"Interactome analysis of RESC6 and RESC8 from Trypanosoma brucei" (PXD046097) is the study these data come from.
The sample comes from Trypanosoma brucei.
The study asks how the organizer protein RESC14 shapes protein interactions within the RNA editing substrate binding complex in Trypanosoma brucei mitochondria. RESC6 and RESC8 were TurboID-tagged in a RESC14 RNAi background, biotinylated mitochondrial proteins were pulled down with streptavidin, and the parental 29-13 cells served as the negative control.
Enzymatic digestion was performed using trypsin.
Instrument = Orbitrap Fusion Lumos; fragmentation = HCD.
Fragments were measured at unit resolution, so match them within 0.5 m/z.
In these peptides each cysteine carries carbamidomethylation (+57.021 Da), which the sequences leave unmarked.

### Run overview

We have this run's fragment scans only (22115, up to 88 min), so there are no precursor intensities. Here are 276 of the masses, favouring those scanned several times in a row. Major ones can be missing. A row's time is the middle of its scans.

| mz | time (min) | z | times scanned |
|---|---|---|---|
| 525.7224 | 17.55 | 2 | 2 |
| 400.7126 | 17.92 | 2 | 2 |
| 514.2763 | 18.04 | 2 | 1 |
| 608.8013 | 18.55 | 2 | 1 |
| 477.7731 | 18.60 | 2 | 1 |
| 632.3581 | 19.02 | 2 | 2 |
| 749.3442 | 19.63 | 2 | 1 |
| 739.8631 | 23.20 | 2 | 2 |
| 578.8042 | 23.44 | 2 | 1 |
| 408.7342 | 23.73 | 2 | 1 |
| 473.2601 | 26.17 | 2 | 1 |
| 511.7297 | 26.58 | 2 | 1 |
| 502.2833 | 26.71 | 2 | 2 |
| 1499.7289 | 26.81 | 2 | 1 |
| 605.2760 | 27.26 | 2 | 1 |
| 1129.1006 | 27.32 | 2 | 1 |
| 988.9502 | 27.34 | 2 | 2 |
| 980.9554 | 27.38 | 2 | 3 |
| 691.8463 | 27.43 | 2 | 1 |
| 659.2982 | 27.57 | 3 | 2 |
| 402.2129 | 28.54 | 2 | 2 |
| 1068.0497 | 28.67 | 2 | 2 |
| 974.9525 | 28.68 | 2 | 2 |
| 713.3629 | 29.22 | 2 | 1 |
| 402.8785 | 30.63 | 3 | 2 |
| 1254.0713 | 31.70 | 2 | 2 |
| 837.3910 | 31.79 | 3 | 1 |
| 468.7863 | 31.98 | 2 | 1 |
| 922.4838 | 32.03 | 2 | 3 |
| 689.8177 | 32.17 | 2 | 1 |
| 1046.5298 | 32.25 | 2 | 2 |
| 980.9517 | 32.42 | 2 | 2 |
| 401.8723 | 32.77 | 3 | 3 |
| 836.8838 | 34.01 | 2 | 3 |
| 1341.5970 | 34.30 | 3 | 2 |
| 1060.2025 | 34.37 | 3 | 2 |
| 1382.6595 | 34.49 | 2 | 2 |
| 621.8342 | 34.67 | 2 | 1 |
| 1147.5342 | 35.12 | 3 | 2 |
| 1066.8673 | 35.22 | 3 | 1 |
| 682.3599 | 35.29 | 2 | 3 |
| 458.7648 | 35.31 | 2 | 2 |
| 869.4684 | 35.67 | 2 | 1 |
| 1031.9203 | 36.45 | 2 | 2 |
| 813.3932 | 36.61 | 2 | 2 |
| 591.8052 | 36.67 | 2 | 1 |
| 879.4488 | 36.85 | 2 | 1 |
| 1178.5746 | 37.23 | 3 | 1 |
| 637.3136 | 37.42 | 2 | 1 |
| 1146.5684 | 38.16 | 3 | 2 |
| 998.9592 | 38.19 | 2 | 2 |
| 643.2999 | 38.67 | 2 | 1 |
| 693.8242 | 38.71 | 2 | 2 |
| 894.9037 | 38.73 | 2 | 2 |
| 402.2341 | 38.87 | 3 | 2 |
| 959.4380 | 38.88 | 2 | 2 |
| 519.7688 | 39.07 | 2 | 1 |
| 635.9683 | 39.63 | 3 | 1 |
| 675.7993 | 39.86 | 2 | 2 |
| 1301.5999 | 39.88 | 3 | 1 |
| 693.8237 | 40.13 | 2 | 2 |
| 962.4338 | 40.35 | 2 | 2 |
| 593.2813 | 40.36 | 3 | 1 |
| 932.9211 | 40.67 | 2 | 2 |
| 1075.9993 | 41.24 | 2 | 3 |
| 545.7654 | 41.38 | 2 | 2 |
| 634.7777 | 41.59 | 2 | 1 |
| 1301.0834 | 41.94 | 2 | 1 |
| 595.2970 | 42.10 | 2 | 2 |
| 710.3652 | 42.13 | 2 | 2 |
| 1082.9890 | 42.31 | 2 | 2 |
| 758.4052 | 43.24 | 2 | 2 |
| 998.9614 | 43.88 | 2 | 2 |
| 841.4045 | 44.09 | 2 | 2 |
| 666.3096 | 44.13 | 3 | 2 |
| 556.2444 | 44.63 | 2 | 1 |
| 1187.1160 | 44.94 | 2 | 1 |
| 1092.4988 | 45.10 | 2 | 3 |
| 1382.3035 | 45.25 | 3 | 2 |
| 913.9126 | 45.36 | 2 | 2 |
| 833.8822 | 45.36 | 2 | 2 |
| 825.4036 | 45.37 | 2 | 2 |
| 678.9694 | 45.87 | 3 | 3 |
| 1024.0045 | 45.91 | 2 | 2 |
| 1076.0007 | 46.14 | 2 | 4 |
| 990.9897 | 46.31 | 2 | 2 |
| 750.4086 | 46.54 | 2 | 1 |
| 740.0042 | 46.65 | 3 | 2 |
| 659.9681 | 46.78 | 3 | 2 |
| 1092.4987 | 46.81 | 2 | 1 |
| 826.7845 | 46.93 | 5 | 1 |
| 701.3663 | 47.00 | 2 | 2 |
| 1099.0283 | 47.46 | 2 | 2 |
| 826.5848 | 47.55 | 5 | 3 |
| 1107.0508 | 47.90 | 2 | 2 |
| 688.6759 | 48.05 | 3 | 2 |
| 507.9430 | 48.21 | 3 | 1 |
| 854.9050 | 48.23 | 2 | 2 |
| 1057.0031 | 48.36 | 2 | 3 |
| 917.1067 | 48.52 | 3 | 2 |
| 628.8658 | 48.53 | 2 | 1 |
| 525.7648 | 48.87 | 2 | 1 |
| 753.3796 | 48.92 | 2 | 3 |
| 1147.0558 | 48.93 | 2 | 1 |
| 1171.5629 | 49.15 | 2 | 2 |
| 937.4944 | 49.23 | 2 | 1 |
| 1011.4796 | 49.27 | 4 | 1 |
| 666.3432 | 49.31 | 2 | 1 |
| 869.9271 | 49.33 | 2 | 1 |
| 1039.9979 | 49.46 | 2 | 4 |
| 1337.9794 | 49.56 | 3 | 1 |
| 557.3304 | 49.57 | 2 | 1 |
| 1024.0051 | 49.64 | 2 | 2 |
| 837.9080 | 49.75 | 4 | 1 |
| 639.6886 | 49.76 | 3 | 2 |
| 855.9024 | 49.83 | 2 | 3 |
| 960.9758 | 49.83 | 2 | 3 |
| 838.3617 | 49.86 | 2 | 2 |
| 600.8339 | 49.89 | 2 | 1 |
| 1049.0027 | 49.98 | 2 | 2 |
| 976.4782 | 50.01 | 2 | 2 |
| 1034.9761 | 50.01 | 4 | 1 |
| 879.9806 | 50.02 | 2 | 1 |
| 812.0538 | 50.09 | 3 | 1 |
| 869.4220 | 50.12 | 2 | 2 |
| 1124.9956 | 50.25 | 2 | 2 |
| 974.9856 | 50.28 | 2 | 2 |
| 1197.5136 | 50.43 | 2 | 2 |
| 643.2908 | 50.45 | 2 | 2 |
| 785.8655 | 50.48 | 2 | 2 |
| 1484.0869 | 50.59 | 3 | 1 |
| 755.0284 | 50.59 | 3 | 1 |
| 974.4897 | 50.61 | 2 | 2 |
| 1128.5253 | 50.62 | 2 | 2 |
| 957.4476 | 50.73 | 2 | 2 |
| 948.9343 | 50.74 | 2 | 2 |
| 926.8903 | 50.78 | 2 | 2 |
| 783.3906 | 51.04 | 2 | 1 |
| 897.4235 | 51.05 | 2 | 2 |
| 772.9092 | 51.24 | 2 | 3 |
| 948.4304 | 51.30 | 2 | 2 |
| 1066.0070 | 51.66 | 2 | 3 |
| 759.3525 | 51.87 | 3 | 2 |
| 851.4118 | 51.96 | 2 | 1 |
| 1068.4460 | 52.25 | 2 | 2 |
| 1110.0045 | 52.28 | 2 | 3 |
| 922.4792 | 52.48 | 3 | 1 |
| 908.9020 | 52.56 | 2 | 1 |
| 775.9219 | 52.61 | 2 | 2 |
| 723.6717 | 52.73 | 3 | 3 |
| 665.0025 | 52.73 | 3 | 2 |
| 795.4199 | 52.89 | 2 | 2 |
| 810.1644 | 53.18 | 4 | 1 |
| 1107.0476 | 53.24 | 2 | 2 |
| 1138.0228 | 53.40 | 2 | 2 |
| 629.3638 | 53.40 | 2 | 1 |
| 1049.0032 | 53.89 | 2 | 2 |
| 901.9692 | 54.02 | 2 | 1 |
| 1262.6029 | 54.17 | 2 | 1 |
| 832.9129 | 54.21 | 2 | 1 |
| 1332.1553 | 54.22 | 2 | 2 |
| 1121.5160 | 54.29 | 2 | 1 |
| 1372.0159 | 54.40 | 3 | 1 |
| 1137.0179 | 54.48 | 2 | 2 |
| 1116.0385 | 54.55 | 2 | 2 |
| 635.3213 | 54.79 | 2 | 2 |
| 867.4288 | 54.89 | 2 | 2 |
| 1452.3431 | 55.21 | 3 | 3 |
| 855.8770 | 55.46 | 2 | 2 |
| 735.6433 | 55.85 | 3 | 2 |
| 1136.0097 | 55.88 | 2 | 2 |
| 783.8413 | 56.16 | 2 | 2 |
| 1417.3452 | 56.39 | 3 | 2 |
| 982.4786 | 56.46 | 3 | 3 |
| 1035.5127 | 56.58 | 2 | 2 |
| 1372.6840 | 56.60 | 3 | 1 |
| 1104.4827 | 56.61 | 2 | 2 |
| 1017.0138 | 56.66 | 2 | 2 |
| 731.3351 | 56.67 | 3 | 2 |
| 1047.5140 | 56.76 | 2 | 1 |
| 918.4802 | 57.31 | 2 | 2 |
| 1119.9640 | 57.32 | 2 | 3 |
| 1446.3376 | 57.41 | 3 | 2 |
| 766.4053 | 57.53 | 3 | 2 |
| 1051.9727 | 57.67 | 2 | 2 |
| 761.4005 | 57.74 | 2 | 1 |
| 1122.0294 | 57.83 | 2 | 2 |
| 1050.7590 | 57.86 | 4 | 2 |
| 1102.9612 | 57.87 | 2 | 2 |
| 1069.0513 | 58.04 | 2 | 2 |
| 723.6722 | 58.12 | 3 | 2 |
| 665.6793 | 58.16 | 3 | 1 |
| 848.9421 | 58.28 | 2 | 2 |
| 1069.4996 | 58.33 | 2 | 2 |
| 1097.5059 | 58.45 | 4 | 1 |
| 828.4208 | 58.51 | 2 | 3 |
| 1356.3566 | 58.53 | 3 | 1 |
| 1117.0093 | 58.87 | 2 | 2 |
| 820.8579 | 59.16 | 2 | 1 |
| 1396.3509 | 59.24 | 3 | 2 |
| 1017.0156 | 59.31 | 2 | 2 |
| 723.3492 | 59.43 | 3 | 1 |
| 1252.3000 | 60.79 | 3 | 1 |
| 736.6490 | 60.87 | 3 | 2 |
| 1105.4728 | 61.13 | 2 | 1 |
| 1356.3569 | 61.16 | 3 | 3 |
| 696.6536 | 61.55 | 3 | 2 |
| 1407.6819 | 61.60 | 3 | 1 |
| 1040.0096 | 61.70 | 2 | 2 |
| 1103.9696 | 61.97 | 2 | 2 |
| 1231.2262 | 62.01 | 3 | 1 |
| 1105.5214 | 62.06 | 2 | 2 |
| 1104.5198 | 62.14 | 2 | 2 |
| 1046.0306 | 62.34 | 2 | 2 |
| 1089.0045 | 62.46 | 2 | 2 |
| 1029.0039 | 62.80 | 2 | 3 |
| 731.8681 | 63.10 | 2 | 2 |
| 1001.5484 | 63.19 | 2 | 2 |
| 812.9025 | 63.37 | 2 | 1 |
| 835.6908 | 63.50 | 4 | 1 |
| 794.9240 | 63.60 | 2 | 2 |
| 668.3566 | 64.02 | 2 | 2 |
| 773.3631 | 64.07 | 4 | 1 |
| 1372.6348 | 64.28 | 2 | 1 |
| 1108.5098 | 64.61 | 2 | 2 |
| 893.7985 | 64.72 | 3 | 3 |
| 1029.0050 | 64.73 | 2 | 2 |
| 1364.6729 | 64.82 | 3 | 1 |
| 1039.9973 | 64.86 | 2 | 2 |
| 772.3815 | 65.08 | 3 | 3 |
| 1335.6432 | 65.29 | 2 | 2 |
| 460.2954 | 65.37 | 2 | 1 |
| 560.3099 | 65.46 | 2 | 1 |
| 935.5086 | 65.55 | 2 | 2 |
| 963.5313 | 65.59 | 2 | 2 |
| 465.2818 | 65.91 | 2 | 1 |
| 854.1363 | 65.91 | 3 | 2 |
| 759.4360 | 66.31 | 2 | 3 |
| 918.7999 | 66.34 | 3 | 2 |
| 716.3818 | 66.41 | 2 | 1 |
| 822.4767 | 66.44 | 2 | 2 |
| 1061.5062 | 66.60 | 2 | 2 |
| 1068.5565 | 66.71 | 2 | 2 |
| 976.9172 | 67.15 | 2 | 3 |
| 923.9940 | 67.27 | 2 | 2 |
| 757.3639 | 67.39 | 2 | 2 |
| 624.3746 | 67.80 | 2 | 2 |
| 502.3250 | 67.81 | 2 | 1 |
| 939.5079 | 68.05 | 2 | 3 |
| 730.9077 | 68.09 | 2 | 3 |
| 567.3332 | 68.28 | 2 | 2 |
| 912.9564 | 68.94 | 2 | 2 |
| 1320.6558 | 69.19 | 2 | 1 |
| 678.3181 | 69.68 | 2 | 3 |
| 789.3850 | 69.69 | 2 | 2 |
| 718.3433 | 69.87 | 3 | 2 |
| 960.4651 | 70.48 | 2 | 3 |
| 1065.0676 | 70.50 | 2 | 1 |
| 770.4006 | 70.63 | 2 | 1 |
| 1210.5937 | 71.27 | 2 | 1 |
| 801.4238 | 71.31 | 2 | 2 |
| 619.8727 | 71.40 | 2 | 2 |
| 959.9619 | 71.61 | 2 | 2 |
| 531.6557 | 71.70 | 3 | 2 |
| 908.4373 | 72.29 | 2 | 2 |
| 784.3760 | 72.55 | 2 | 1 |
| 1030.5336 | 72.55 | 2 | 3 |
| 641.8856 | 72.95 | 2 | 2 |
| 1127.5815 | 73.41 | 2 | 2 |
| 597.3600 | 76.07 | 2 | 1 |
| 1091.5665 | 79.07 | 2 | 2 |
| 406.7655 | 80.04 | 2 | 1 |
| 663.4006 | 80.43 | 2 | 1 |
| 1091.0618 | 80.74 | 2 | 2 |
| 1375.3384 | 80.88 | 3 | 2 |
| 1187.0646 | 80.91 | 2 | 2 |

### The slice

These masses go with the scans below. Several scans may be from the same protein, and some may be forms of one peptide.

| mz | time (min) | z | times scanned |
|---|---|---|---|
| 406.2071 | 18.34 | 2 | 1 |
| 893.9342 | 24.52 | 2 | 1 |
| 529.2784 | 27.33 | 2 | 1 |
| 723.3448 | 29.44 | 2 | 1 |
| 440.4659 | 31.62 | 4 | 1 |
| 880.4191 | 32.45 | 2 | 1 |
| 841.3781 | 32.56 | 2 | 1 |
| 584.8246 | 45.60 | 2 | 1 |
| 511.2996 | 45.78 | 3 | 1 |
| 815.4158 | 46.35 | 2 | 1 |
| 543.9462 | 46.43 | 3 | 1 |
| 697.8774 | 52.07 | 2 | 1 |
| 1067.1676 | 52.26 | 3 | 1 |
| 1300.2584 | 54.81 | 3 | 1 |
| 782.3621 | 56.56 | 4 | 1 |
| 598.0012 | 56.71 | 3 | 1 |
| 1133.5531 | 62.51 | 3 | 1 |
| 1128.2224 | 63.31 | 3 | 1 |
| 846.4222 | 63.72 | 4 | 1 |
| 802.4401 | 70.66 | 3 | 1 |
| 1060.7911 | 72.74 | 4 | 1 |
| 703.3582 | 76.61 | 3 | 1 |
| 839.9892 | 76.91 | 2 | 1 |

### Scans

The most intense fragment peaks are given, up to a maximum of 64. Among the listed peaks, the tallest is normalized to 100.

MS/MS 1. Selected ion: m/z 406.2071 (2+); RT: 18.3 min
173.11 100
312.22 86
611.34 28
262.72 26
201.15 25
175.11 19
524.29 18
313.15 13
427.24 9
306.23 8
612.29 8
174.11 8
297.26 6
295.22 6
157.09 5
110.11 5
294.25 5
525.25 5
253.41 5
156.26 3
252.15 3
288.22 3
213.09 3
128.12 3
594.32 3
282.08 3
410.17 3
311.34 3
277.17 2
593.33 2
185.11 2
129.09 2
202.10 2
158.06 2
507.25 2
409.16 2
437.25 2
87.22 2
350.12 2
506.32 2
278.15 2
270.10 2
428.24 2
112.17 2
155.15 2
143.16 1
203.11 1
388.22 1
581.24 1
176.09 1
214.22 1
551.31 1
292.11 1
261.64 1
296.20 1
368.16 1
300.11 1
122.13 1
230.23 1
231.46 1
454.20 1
First choice: SLSPDHR (near certain)
Protein: Acetyl-CoA carboxylase, putative (Tb08.10K10.720, Q57YR7)
Marked peaks: a2 at 173.11, y2 at 312.22, y5 at 611.34, y4 2+ at 262.72, b2 at 201.15, y1 at 175.11, y4 at 524.29, y3 at 427.24, y5 2+ at 306.23, y5 13C at 612.29, y2-NH3 at 295.22, y1-H2O at 157.09, Imm-H at 110.11, y2-H2O at 294.25, y4 13C at 525.25, b3 at 288.22, y5-NH3 at 594.32, y3-NH3 at 410.17, y5-H2O at 593.33, y3 13C at 428.24

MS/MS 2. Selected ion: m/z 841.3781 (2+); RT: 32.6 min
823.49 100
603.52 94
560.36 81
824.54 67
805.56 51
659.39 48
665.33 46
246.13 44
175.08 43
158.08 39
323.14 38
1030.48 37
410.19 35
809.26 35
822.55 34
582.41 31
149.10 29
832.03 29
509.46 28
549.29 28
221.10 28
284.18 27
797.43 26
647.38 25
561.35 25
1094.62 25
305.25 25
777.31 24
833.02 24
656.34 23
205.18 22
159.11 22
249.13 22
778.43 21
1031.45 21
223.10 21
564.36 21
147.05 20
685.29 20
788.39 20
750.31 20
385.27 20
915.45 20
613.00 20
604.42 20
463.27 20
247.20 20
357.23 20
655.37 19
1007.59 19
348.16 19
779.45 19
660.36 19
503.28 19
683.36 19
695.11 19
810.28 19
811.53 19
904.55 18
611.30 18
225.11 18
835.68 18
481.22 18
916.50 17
First choice: no peptide assigned

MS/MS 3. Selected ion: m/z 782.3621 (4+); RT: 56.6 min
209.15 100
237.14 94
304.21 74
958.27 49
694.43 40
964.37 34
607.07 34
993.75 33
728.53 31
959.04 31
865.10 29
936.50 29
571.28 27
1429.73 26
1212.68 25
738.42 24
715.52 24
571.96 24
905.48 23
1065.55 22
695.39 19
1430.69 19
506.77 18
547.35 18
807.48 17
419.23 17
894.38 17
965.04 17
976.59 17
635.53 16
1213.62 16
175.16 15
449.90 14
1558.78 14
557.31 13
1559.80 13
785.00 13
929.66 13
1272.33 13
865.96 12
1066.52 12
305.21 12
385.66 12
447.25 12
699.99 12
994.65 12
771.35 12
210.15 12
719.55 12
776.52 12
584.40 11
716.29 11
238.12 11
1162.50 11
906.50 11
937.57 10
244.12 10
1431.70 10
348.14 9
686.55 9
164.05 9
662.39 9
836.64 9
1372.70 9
First choice: HVPLHGEQNEAGEGLEGCFEELFKDER (near certain)
Protein: Acetyl-CoA carboxylase, putative (Tb08.10K10.720, Q57YR7)
Marked peaks: a2 at 209.15, b2 at 237.14, y2 at 304.21, y16 2+ or b18 2+ at 958.27, y5 at 694.43, y25 3+ at 964.37, b11 2+ or y9 2+ at 607.07, y17 2+ at 993.75, b14 2+ at 728.53, y14 2+ at 865.10, y7 at 936.50, y11 at 1429.73, y9 or b11 at 1212.68, y11 2+ at 715.52, y8 at 1065.55, y5 13C at 695.39, y11 13C at 1430.69, b9 2+ at 506.77, y4 at 547.35, y6 at 807.48, y3 at 419.23, y23 3+ at 894.38, b12 2+ at 635.53, y1 at 175.16, b8 2+ at 449.90, y12 at 1558.78, y12 13C at 1559.80, b15 2+ at 785.00, y15 2+ at 929.66, y22 2+ at 1272.33, y8 13C at 1066.52, b7 2+ at 385.66, b4 at 447.25, b13 2+ at 699.99, b14-H2O 2+ at 719.55, b5 at 584.40, y7 13C at 937.57, y13 2+ at 836.64, y10 at 1372.70

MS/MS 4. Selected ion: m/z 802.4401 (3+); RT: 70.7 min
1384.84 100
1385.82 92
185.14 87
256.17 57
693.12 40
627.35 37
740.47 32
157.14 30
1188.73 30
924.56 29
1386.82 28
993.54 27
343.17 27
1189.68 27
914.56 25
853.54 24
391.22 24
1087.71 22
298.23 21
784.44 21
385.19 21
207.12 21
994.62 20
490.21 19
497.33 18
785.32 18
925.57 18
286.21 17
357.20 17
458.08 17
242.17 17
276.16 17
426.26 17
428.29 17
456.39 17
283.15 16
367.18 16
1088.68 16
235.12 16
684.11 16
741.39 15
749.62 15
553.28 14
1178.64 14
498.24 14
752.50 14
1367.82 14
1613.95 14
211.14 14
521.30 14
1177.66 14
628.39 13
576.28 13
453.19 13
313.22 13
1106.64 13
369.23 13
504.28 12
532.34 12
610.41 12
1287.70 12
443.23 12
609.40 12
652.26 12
First choice: LAAYFGAVDLPVTYALINQHTK (very likely)
Protein: Mitochondrial RNA binding protein (Tb11.01.8620, Q381A0)
Marked peaks: y12 at 1384.84, y12 13C at 1385.82, b2 at 185.14, b3 at 256.17, y12 2+ at 693.12, y5 at 627.35, y6 at 740.47, a2 at 157.14, y10 at 1188.73, y8 at 924.56, a10 at 993.54, y10 13C at 1189.68, y7 at 853.54, y9 at 1087.71, y3 at 385.19, y8 13C at 925.57, y3-H2O at 367.18, y9 13C at 1088.68, y12-H2O 2+ at 684.11, y13 2+ at 749.62, y12-NH3 at 1367.82, y5 13C at 628.39, y5-NH3 at 610.41, y11 at 1287.70, b12 2+ or y5-H2O at 609.40

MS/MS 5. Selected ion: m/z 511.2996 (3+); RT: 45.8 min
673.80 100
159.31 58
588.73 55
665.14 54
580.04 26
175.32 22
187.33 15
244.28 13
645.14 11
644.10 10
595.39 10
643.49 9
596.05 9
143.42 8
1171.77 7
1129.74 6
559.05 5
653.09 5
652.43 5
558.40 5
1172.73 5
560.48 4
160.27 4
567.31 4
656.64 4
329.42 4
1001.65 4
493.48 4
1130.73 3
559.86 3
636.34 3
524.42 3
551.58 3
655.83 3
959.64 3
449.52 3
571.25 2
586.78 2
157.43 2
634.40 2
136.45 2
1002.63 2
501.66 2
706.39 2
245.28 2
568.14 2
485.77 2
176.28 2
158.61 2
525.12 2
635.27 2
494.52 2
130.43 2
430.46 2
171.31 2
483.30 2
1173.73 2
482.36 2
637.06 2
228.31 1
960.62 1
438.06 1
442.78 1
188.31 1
First choice: SVGIGAYLNRIGRR (near certain)
Protein: Acetyl-CoA carboxylase, putative (Tb08.10K10.720, Q57YR7)
Marked peaks: y12 2+ at 673.80, a2 at 159.31, y10 2+ at 588.73, y1 at 175.32, b2 at 187.33, b3 at 244.28, y11 2+ at 645.14, y8 2+ at 524.42, y4 at 501.66

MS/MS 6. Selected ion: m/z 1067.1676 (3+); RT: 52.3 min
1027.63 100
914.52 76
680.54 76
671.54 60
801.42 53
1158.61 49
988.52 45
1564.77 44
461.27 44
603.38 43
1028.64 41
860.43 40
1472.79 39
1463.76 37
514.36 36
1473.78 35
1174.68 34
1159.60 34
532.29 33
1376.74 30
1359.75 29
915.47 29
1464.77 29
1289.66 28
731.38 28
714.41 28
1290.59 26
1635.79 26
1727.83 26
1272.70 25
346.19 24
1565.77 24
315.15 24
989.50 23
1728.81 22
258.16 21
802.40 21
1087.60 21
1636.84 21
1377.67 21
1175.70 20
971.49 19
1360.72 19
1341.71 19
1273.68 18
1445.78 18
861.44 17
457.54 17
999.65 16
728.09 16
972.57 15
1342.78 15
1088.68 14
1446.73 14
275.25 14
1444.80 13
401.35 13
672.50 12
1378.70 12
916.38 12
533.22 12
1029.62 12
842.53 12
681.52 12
First choice: RAQNSEDILMNSLYTSSDSVQEQAADAQK (near certain)
Protein: Acetyl-CoA carboxylase, putative (Tb08.10K10.720, Q57YR7)
Marked peaks: b9 at 1027.63, b8 at 914.52, b12 2+ at 680.54, b7 at 801.42, b10 at 1158.61, y9 at 988.52, y15 at 1564.77, y4 at 461.27, y6 at 603.38, b9 13C at 1028.64, y8 at 860.43, b13 at 1472.79, y14 at 1463.76, b9 2+ or y5-H2O at 514.36, b13 13C at 1473.78, y11 at 1174.68, b10 13C at 1159.60, y5 at 532.29, y13 at 1376.74, b12 at 1359.75, b8 13C at 915.47, y14 13C at 1464.77, y12 at 1289.66, y7 at 731.38, y7-NH3 at 714.41, y12 13C at 1290.59, b14 at 1635.79, y16 at 1727.83, b11 at 1272.70, y3 at 346.19, y15 13C at 1565.77, y9 13C at 989.50, y16 13C at 1728.81, y2-NH3 at 258.16, b7 13C at 802.40, y10 at 1087.60, b14 13C at 1636.84, y13 13C at 1377.67, y11 13C at 1175.70, y9-NH3 at 971.49, b12 13C at 1360.72, b12-H2O at 1341.71, b11 13C at 1273.68, y8 13C at 861.44, y9-NH3 13C at 972.57, b12-H2O 13C at 1342.78, y10 13C at 1088.68, y2 at 275.25, a13 at 1444.80, b7 2+ at 401.35, y5 13C at 533.22, y8-H2O at 842.53

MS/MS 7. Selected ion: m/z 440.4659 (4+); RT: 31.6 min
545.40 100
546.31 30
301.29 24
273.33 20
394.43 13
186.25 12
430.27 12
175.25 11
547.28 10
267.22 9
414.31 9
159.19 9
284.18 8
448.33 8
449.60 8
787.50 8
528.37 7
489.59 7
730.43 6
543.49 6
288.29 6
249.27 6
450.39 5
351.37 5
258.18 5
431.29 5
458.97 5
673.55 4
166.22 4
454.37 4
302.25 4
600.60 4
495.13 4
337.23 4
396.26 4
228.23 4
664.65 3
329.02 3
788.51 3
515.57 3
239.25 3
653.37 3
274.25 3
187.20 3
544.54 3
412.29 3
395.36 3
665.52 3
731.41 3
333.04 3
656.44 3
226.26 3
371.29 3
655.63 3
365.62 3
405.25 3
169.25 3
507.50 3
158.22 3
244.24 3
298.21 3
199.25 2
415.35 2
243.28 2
First choice: IYHEWNEGGKPCLR (near certain)
Protein: Acetyl-CoA carboxylase, putative (Tb08.10K10.720, Q57YR7)
Marked peaks: y4 at 545.40, y4 13C at 546.31, y4 2+ at 273.33, y7 2+ at 394.43, y3-H2O at 430.27, y1 at 175.25, b3 at 414.31, Imm-W at 159.19, y3 at 448.33, y7 at 787.50, y6 at 730.43, y2 at 288.29, a2 at 249.27, b3-H2O at 396.26, y7 13C at 788.51, y6 13C at 731.41, y1-NH3 at 158.22, b3 13C at 415.35

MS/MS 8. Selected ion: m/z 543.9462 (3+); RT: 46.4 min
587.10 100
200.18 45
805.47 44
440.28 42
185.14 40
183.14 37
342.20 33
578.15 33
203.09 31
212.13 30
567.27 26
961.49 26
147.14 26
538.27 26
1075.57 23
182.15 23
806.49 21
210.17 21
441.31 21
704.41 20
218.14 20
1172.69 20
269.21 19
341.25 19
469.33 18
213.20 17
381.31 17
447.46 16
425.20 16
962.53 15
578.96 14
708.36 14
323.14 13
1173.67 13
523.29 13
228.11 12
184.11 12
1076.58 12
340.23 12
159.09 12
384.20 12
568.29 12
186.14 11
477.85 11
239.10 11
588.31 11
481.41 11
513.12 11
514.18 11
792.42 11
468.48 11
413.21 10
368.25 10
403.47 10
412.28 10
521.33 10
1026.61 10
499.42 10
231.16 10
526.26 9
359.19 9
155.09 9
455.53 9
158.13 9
First choice: QVMVPNGVTHWYAK (near certain)
Protein: Acetyl-CoA carboxylase, putative (Tb08.10K10.720, Q57YR7)
Marked peaks: y10 2+ at 587.10, a2 or y2-H2O at 200.18, y6 at 805.47, b4-H2O at 440.28, b3-NH3 at 342.20, y4 at 567.27, y8 at 961.49, y1 at 147.14, y9 at 1075.57, y6 13C at 806.49, b2-H2O at 210.17, y5 at 704.41, y2 at 218.14, y10 at 1172.69, b3-H2O at 341.25, y3 at 381.31, y8 13C at 962.53, b7-H2O at 708.36, y10 13C at 1173.67, b10-H2O 2+ at 523.29, b2 at 228.11, y9 13C at 1076.58, Imm-W at 159.09, y4 13C at 568.29, y8 2+ at 481.41, b8 2+ at 413.21, y6 2+ at 403.47, b3 at 359.19

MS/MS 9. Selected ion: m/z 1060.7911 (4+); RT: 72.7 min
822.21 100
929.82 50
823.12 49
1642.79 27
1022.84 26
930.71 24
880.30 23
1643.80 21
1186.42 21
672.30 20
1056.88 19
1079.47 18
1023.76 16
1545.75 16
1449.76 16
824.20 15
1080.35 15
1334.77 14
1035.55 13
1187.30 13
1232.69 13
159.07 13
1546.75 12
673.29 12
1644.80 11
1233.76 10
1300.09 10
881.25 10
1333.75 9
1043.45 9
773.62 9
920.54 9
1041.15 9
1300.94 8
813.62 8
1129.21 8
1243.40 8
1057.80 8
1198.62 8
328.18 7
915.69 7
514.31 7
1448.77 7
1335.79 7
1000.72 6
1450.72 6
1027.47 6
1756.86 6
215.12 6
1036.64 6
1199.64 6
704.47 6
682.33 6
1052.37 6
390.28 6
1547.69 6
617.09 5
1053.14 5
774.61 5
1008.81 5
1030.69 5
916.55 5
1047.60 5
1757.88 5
First choice: TLLEEKPQGHVPCGVIVWLVDINPPSYYDSESNIAGSR (very likely)
Protein: Acetyl-CoA carboxylase, putative (Tb08.10K10.720, Q57YR7)
Marked peaks: y15 2+ at 822.21, b17 2+ at 929.82, y15 at 1642.79, b18 2+ at 1022.84, b16 2+ at 880.30, y15 13C at 1643.80, b21 2+ at 1186.42, b19 2+ at 1079.47, y14 at 1545.75, y10 at 1035.55, b11 at 1232.69, Imm-W at 159.07, b11 13C at 1233.76, b23 2+ at 1300.09, y14 2+ at 773.62, y9 at 920.54, y11 at 1198.62, b3 at 328.18, y13 at 1448.77, y16 at 1756.86, b2 at 215.12, y10 13C at 1036.64, y11 13C at 1199.64, y7 at 704.47, y4 at 390.28, b11 2+ at 617.09, y16 13C at 1757.88

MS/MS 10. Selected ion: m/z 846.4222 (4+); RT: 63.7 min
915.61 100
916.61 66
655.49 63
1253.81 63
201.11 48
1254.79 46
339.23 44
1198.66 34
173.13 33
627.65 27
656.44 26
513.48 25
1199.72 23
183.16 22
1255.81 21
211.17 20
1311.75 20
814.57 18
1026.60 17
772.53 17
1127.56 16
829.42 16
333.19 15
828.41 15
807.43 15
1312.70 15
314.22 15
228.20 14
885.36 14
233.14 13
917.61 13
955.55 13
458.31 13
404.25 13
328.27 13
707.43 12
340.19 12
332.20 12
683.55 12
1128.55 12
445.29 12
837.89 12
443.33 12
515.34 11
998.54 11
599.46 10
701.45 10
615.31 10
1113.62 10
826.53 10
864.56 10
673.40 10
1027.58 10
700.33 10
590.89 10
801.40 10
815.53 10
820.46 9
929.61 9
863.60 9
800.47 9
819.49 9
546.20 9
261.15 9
First choice: SLLPSRGDEGDAIDDGEECIPLQPYPLLNAK (near certain)
Protein: Acetyl-CoA carboxylase, putative (Tb08.10K10.720, Q57YR7)
Marked peaks: y8 at 915.61, y8 13C at 916.61, y6 at 655.49, y11 at 1253.81, b2 at 201.11, y11 13C at 1254.79, b12 at 1198.66, a2 at 173.13, y11 2+ at 627.65, b12 13C at 1199.72, b2-H2O at 183.16, b13 at 1311.75, y9-NH3 at 1026.60, b11 at 1127.56, b13 13C at 1312.70, b3 or y3-H2O at 314.22, b9 at 955.55, y8 2+ at 458.31, y3 at 332.20, y4 at 445.29, b8 at 826.53, b17 2+ at 864.56, y9-NH3 13C at 1027.58

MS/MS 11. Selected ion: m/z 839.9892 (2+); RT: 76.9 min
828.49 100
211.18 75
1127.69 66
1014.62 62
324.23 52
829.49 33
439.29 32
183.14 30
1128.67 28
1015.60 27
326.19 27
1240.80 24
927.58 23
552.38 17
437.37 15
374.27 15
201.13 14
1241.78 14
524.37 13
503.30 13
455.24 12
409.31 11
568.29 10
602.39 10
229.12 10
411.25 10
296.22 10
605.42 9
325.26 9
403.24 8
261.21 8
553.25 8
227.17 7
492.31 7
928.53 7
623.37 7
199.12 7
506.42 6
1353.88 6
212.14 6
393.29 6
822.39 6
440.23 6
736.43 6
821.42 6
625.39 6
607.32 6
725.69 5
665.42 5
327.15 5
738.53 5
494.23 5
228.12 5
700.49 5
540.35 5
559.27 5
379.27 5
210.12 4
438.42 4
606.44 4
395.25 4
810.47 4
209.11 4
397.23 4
First choice: DIPLIISVPEVELGGK (near certain)
Protein: Monooxygenase, putative (Tb07.10C21.130, Q582J7)
Marked peaks: y8 at 828.49, b2-H2O at 211.18, y11 at 1127.69, y10 at 1014.62, y8 13C at 829.49, b4 at 439.29, y11 13C at 1128.67, y10 13C at 1015.60, b3 at 326.19, y12 at 1240.80, y9 at 927.58, b5 at 552.38, y4 at 374.27, a2 at 201.13, y12 13C at 1241.78, a5 at 524.37, y5 at 503.30, y6 at 602.39, b2 at 229.12, a4 at 411.25, y3 at 261.21, b5 13C at 553.25, y9 13C at 928.53, y13 at 1353.88, b4 13C at 440.23, b6 at 665.42, y8-H2O at 810.47

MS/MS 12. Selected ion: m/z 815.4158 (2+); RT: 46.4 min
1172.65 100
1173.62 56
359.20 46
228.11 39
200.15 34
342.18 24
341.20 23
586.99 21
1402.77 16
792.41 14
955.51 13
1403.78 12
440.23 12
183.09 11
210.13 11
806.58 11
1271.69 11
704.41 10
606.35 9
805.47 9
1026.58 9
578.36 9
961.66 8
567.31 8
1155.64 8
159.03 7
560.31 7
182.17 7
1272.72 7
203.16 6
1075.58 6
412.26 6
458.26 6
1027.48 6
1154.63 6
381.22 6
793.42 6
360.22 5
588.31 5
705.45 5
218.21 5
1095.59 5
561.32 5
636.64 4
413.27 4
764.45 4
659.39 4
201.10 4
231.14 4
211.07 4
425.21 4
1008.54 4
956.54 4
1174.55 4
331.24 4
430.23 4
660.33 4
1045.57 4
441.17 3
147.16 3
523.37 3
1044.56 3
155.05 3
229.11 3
The same neutral mass as scan 8, in a different charge state and at about the same time. Shared peaks include that scan's y3, y4, y5, y6, y8, y9, y10 and y10 2+.
First choice: QVMVPNGVTHWYAK (near certain)
Protein: Acetyl-CoA carboxylase, putative (Tb08.10K10.720, Q57YR7)
Marked peaks: y10 at 1172.65, y10 13C at 1173.62, b3 at 359.20, b2 at 228.11, a2 at 200.15, b3-NH3 at 342.18, b3-H2O at 341.20, y10 2+ at 586.99, y12 at 1402.77, y12 13C at 1403.78, b4-H2O at 440.23, b2-H2O at 210.13, parent-H2O 2+ at 806.58, y11 at 1271.69, y5 at 704.41, y6 at 805.47, y8 at 961.66, y4 at 567.31, y10-NH3 at 1155.64, Imm-W at 159.03, y11 13C at 1272.72, y9 at 1075.58, b4 at 458.26, y10-H2O at 1154.63, y3 at 381.22, b3 13C at 360.22, y5 13C at 705.45, y2 at 218.21, a3 at 331.24, a4 at 430.23, b10-H2O at 1045.57, y1 at 147.16

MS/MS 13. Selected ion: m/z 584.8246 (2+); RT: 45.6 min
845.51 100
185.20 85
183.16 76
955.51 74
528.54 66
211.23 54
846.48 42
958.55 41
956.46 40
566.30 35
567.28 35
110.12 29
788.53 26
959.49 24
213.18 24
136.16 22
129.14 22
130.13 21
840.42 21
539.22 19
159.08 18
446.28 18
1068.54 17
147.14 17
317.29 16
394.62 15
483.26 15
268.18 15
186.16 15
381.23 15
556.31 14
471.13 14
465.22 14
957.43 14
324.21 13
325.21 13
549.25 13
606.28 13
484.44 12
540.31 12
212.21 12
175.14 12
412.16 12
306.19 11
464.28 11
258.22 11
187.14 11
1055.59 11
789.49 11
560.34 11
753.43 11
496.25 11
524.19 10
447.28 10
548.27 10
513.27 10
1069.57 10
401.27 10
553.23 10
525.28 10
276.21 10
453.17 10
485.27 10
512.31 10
First choice: LPIGPMNAVEK (near certain)
Protein: malate dehydrogenase (Tb10.61.0980, Q387X2)
Marked peaks: y8 at 845.51, a2 at 183.16, y10 2+ at 528.54, b2 at 211.23, y8 13C at 846.48, y9 at 958.55, y7 at 788.53, y9 13C at 959.49, y1-H2O at 129.14, y4 at 446.28, y1 at 147.14, b4 at 381.23, b3 at 324.21, b3-H2O at 306.19, y2-H2O at 258.22, y10 at 1055.59, y7 13C at 789.49, y5 at 560.34, y2 at 276.21

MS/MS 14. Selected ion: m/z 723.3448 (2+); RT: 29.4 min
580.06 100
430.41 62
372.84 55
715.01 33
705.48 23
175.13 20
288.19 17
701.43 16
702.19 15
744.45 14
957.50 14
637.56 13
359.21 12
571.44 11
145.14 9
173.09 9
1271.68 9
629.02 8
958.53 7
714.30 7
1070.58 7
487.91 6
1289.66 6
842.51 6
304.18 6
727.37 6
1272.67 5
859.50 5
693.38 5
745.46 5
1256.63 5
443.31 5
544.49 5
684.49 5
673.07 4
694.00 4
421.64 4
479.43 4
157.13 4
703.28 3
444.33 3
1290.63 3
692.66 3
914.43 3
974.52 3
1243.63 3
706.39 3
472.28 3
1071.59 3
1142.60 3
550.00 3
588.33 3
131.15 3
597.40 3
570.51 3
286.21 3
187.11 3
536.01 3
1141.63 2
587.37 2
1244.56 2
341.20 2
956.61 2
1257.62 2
First choice: TADALDDFHRER (near certain)
Protein: Acetyl-CoA carboxylase, putative (Tb08.10K10.720, Q57YR7)
Marked peaks: y9 2+ at 580.06, y6 2+ at 430.41, y1 at 175.13, b3 at 288.19, y5 at 744.45, y7-NH3 at 957.50, y10 2+ at 637.56, b4 at 359.21, a2 at 145.14, b2 at 173.09, b11 at 1271.68, y8-NH3 at 1070.58, y7 2+ at 487.91, y6-NH3 at 842.51, y2 at 304.18, y5-NH3 at 727.37, b11 13C at 1272.67, y6 at 859.50, y5 13C at 745.46, y10-NH3 at 1256.63, y3-NH3 at 443.31, y8 2+ at 544.49, y1-H2O at 157.13, y7 at 974.52, a11 at 1243.63, b5 at 472.28, y8-NH3 13C at 1071.59, b10 at 1142.60, y4 at 597.40, y2-H2O at 286.21, y9-NH3 at 1141.63, b6 at 587.37, b4-H2O at 341.20, y10-NH3 13C at 1257.62

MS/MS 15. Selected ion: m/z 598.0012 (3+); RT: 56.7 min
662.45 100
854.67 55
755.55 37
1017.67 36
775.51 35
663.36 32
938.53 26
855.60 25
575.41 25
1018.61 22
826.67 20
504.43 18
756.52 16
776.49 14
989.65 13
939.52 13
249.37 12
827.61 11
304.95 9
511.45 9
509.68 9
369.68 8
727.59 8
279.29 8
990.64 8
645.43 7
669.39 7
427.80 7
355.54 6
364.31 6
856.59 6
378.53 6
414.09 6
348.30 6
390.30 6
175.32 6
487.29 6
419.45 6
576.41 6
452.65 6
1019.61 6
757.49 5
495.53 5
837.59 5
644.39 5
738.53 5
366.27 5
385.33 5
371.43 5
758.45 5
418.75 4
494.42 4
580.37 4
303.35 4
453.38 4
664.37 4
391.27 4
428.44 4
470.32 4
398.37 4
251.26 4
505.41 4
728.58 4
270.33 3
First choice: QLRIPFVYISANSGAR (near certain)
Protein: Acetyl-CoA carboxylase, putative (Tb08.10K10.720, Q57YR7)
Marked peaks: y7 at 662.45, b7 at 854.67, b6 at 755.55, b8 at 1017.67, y8 at 775.51, y7 13C at 663.36, y9 at 938.53, b7 13C at 855.60, y6 at 575.41, b8 13C at 1018.61, a7 at 826.67, y5 at 504.43, b6 13C at 756.52, y8 13C at 776.49, a8 at 989.65, y9 13C at 939.52, b5 2+ at 304.95, b4 at 511.45, b8 2+ at 509.68, a6 at 727.59, y4 at 390.30, y1 at 175.32, y5-NH3 at 487.29, y6 13C at 576.41, b7-NH3 at 837.59, y7-H2O at 644.39, b6-NH3 at 738.53, b4-NH3 at 494.42, y3 at 303.35, b3 at 398.37, y5 13C at 505.41

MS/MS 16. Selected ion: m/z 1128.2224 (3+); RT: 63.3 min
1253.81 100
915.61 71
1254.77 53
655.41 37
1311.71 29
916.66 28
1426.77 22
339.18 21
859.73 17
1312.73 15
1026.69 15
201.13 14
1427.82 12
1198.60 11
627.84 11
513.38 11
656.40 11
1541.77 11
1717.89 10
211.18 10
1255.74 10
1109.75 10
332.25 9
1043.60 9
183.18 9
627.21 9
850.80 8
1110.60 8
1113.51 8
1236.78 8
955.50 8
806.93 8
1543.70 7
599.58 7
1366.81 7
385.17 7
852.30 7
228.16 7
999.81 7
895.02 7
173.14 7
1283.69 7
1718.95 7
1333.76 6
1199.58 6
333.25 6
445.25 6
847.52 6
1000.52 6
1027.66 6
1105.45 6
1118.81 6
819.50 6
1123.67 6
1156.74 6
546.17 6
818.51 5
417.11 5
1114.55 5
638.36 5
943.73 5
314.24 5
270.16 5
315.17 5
The same neutral mass as scan 10, in a different charge state and at about the same time. Shared peaks include scan 10's b12, b13, y3, y4, y6, y8, y11 and y11 2+.
First choice: SLLPSRGDEGDAIDDGEECIPLQPYPLLNAK (near certain)
Protein: Acetyl-CoA carboxylase, putative (Tb08.10K10.720, Q57YR7)
Marked peaks: y11 at 1253.81, y8 at 915.61, y11 13C at 1254.77, y6 at 655.41, b13 at 1311.71, y8 13C at 916.66, b14 at 1426.77, b13 13C at 1312.73, y9-NH3 at 1026.69, b2 at 201.13, b14 13C at 1427.82, b12 at 1198.60, y11 2+ at 627.84, b15 at 1541.77, y3 at 332.25, y9 at 1043.60, b2-H2O at 183.18, y11-NH3 at 1236.78, b9 at 955.50, y12 at 1366.81, a2 at 173.14, b12 13C at 1199.58, y4 at 445.25, y10 at 1156.74, y7 at 818.51, y6-NH3 at 638.36

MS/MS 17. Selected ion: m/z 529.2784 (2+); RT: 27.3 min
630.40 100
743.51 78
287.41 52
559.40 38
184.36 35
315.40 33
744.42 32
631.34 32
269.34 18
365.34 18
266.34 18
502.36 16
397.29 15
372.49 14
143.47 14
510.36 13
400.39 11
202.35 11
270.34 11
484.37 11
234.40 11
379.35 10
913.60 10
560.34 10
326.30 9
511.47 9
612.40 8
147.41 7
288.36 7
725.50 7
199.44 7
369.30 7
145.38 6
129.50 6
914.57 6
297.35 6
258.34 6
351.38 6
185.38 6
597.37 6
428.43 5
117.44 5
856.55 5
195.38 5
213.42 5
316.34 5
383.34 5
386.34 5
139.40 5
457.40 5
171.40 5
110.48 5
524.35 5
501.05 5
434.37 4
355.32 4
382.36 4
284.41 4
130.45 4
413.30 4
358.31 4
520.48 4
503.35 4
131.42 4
First choice: GSGLIAGHMSK (near certain)
Protein: Acetyl-CoA carboxylase, putative (Tb08.10K10.720, Q57YR7)
Marked peaks: y6 at 630.40, y7 at 743.51, y5 at 559.40, b4 at 315.40, y7 13C at 744.42, y6 13C at 631.34, y3 at 365.34, y4 at 502.36, y7 2+ at 372.49, a5 at 400.39, b3 at 202.35, y4-H2O at 484.37, y2 at 234.40, y9 at 913.60, y5 13C at 560.34, y6-H2O at 612.40, y7-H2O at 725.50, y9 13C at 914.57, b4-H2O at 297.35, b5 at 428.43, y8 at 856.55, y9 2+ at 457.40, y10 2+ at 501.05, parent-H2O 2+ at 520.48, y4 13C at 503.35

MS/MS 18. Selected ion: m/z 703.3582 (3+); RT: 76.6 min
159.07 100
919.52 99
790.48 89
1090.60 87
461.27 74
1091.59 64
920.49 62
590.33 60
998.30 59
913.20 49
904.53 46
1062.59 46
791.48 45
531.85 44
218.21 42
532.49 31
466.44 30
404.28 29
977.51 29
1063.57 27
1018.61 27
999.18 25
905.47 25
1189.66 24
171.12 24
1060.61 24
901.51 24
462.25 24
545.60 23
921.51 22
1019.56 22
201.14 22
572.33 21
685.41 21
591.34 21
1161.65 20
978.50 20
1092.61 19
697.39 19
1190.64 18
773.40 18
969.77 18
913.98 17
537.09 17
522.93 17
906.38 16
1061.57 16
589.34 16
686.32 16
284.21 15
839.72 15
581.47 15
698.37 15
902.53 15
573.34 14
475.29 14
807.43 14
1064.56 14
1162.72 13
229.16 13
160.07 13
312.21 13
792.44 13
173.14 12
First choice: LGLFDRDSWVESLEGWAK (near certain)
Protein: Acetyl-CoA carboxylase, putative (Tb08.10K10.720, Q57YR7)
Marked peaks: Imm-W at 159.07, y8 at 919.52, y7 at 790.48, b9 at 1090.60, y4 at 461.27, b9 13C at 1091.59, y8 13C at 920.49, y5 at 590.33, y17 2+ at 998.30, y15 2+ at 913.20, b8 at 904.53, y7 13C at 791.48, y2 at 218.21, y3 at 404.28, y9 at 1018.61, b8 13C at 905.47, b10 at 1189.66, b2 at 171.12, y8-H2O at 901.51, y4 13C at 462.25, y9 13C at 1019.56, y2-NH3 at 201.14, y5-H2O at 572.33, b6-NH3 or y6-H2O at 685.41, y5 13C at 591.34, parent-H2O 3+ at 697.39, b10 13C at 1190.64, y16 2+ at 969.77, b3 at 284.21, y14 2+ at 839.72

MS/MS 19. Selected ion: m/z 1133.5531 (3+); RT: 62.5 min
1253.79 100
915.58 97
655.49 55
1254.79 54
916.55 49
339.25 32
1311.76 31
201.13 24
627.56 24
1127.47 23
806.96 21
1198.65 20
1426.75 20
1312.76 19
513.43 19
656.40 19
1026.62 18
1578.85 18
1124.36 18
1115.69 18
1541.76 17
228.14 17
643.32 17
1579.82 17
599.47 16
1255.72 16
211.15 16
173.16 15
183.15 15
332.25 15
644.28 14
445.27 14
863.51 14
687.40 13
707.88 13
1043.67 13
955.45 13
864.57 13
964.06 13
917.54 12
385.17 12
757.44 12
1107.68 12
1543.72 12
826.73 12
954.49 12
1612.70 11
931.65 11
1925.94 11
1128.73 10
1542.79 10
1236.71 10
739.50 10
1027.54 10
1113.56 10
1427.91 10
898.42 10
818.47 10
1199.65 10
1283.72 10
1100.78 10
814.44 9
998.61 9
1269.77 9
First choice: no reliable match

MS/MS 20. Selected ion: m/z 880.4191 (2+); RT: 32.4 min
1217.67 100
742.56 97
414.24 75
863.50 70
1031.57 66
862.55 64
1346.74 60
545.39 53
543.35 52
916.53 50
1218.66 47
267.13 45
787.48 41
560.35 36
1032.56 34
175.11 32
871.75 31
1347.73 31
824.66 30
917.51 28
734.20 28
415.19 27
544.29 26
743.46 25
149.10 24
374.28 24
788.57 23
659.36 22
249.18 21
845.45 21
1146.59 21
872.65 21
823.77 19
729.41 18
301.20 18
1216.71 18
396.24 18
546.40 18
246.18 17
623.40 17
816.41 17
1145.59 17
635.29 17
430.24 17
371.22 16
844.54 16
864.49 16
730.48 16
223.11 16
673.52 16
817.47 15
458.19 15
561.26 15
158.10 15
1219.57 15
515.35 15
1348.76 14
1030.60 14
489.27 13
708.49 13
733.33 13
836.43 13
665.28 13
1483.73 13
Against scan 7, the neutral mass is about 0.99 Da heavier. Shared peaks include that scan's b3, y1, y4, y6 and y7.
First choice: IYHEWN(+0.98)EGGKPCLR (near certain)
Protein: Acetyl-CoA carboxylase, putative (Tb08.10K10.720, Q57YR7)
Marked peaks: y10 at 1217.67, y12 2+ at 742.56, b3 at 414.24, y9 at 1031.57, y11 at 1346.74, y4 at 545.39, b4 at 543.35, y8 at 916.53, y10 13C at 1218.66, y7 at 787.48, y9 13C at 1032.56, y1 at 175.11, parent-H2O 2+ at 871.75, y11 13C at 1347.73, y8 13C at 917.51, b3 13C at 415.19, y7 13C at 788.57, a2 at 249.18, b5 at 729.41, b3-H2O at 396.24, y4 13C at 546.40, a6 at 816.41, y3-H2O at 430.24, b6 at 844.54, y6 at 730.48, y5 at 673.52, y1-NH3 at 158.10, a4 at 515.35, b8 at 1030.60, y12 at 1483.73

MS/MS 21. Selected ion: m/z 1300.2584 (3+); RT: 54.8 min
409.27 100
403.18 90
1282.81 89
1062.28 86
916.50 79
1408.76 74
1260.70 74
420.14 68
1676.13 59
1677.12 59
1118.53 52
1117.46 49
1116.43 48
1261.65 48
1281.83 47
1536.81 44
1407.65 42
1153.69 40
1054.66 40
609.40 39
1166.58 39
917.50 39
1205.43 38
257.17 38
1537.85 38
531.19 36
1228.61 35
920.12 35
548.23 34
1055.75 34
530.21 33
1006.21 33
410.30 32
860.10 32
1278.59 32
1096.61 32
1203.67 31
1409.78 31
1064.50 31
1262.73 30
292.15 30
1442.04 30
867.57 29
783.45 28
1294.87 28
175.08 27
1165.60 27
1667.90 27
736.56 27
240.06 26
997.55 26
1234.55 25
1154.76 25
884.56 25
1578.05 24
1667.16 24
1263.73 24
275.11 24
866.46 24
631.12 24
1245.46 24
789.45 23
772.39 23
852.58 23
First choice: QYQQPLGSDGCGVQEQPTDCIEFGSSLGSYSLPHR picked at isotope +1 (very likely)
Protein: Monooxygenase, putative (Tb07.10C21.130, Q582J7)
Marked peaks: y3 at 409.27, b3-NH3 at 403.18, y19 2+ at 1062.28, y8 at 916.50, y12 at 1260.70, b3 at 420.14, y31 2+ at 1676.13, y12 13C at 1261.65, y14 at 1536.81, y13 at 1407.65, y5 at 609.40, y8 13C at 917.50, y14 13C at 1537.85, b4 at 548.23, y3 13C at 410.30, y11 at 1203.67, b2 at 292.15, y1 at 175.08, b11 at 1234.55, b8-H2O at 884.56, b2-NH3 at 275.11, y12 2+ at 631.12, y6 at 772.39

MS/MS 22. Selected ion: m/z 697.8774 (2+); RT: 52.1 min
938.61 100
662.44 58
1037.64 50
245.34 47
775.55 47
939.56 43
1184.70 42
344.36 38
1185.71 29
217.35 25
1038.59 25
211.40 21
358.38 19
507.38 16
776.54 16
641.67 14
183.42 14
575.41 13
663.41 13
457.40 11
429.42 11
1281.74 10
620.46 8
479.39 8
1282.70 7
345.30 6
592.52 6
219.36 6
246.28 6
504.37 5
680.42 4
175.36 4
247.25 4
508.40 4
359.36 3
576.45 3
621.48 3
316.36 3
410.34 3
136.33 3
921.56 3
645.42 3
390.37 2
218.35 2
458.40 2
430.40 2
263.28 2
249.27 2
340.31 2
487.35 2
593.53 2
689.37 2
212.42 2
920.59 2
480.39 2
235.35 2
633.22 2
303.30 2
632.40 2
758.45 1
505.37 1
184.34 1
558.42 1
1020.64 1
Against scan 15, this peptide measures about 397.24 Da lighter. Recurring here: scan 15's y1, y3, y4, y5, y6, y7, y8 and y9. Moved by the same mass: scan 15's b6 to 358.38 (b3 here), b7 to 457.40 (b4 here), b8 to 620.46 (b5 here).
First choice: IPFVYISANSGAR (near certain)
Protein: Acetyl-CoA carboxylase, putative (Tb08.10K10.720, Q57YR7)
Marked peaks: y9 at 938.61, y7 at 662.44, y10 at 1037.64, y8 at 775.55, y9 13C at 939.56, y11 at 1184.70, y11 13C at 1185.71, y10 13C at 1038.59, b2 at 211.40, b3 at 358.38, y8 13C at 776.54, y12 2+ at 641.67, y6 at 575.41, y7 13C at 663.41, b4 at 457.40, a4 at 429.42, y12 at 1281.74, b5 at 620.46, y12 13C at 1282.70, a5 at 592.52, y2 at 246.28, y5 at 504.37, y1 at 175.36, b3 13C at 359.36, y6 13C at 576.45, b5 13C at 621.48, Imm-Y at 136.33, y9-NH3 at 921.56, y7-NH3 at 645.42, y4 at 390.37, b4 13C at 458.40, b3-H2O at 340.31, y5-NH3 at 487.35, y9-H2O at 920.59, y3 at 303.30, y8-NH3 at 758.45, y5 13C at 505.37, y6-NH3 at 558.42, y10-NH3 at 1020.64

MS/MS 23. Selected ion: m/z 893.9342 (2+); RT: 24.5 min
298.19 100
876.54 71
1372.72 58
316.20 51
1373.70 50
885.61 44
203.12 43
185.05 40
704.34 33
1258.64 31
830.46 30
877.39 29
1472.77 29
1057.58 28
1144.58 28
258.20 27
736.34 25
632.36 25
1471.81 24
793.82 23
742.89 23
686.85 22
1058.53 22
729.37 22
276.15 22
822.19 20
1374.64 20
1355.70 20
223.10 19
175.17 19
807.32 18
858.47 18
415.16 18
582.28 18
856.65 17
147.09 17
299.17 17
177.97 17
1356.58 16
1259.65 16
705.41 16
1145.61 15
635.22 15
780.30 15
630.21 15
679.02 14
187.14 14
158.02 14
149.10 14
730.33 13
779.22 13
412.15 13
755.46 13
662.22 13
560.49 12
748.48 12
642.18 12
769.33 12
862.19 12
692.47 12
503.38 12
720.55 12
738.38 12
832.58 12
First choice: TTLVNNSSNSHENIEK (near certain)
Protein: Elongation factor G2-like protein (Tb11.01.0710, Q384D0)
Marked peaks: b3-H2O at 298.19, y12 at 1372.72, b3 at 316.20, y12 13C at 1373.70, b2 at 203.12, b2-H2O at 185.05, y11 at 1258.64, y9 at 1057.58, y10 at 1144.58, y2-H2O at 258.20, y13 2+ at 736.34, y5 at 632.36, y13 at 1471.81, y12 2+ at 686.85, y9 13C at 1058.53, y2 at 276.15, a2 at 175.17, b4 at 415.16, y1 at 147.09, y11 13C at 1259.65, y10 13C at 1145.61, y6 at 769.33, y4 at 503.38

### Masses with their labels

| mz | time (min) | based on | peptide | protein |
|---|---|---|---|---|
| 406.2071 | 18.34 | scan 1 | SLSPDHR | Tb08.10K10.720 |
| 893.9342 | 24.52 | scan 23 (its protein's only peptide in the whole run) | TTLVNNSSNSHENIEK | Elongation factor G2-like protein (Q384D0) (rests on one peptide) |
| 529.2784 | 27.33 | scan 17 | GSGLIAGHMSK | Tb08.10K10.720 |
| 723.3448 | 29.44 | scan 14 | TADALDDFHRER | Tb08.10K10.720 |
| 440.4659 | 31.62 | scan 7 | IYHEWNEGGKPCLR | Tb08.10K10.720 |
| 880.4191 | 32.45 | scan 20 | IYHEWN(+0.98)EGGKPCLR | Tb08.10K10.720 |
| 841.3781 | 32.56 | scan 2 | no label | - |
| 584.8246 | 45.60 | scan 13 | LPIGPMNAVEK | malate dehydrogenase (Q387X2) |
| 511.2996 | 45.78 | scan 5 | SVGIGAYLNRIGRR | Tb08.10K10.720 |
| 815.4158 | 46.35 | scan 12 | QVMVPNGVTHWYAK | Tb08.10K10.720 |
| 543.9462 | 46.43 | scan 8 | QVMVPNGVTHWYAK | Tb08.10K10.720 |
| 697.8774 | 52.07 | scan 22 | IPFVYISANSGAR | Tb08.10K10.720 |
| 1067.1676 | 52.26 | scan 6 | RAQNSEDILMNSLYTSSDSVQEQAADAQK | Tb08.10K10.720 |
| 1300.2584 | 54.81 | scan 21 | QYQQPLGSDGCGVQEQPTDCIEFGSSLGSYSLPHR picked at isotope +1 | Tb07.10C21.130 |
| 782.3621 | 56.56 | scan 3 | HVPLHGEQNEAGEGLEGCFEELFKDER | Tb08.10K10.720 |
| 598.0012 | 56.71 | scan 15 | QLRIPFVYISANSGAR | Tb08.10K10.720 |
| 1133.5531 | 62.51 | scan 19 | no label | - |
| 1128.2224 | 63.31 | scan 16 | SLLPSRGDEGDAIDDGEECIPLQPYPLLNAK | Tb08.10K10.720 |
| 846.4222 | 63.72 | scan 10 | SLLPSRGDEGDAIDDGEECIPLQPYPLLNAK | Tb08.10K10.720 |
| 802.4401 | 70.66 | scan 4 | LAAYFGAVDLPVTYALINQHTK | Mitochondrial RNA binding protein (Q381A0) |
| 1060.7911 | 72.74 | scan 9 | TLLEEKPQGHVPCGVIVWLVDINPPSYYDSESNIAGSR | Tb08.10K10.720 |
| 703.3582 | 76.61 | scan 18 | LGLFDRDSWVESLEGWAK | Tb08.10K10.720 |
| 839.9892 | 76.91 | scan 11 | DIPLIISVPEVELGGK | Tb07.10C21.130 |

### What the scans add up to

- Scans 1, 3, 5, 6, 7, 8, 9, 10, 12, 14, 15, 16, 17, 18, 20 and 22: 13 peptides of Acetyl-CoA carboxylase, putative (Tb08.10K10.720, Q57YR7). These scans cover residues 1323-1365, 1393-1423, 1486-1523, 1556-1571, 1652-1662, 1677-1690, 1726-1739, 1804-1821, 1878-1889, 1999-2005 and 2140-2166 of its 2181 residues.
- Scans 11 and 21: 2 peptides of Monooxygenase, putative (Tb07.10C21.130, Q582J7). These scans cover residues 193-227 and 355-370 of its 515 residues.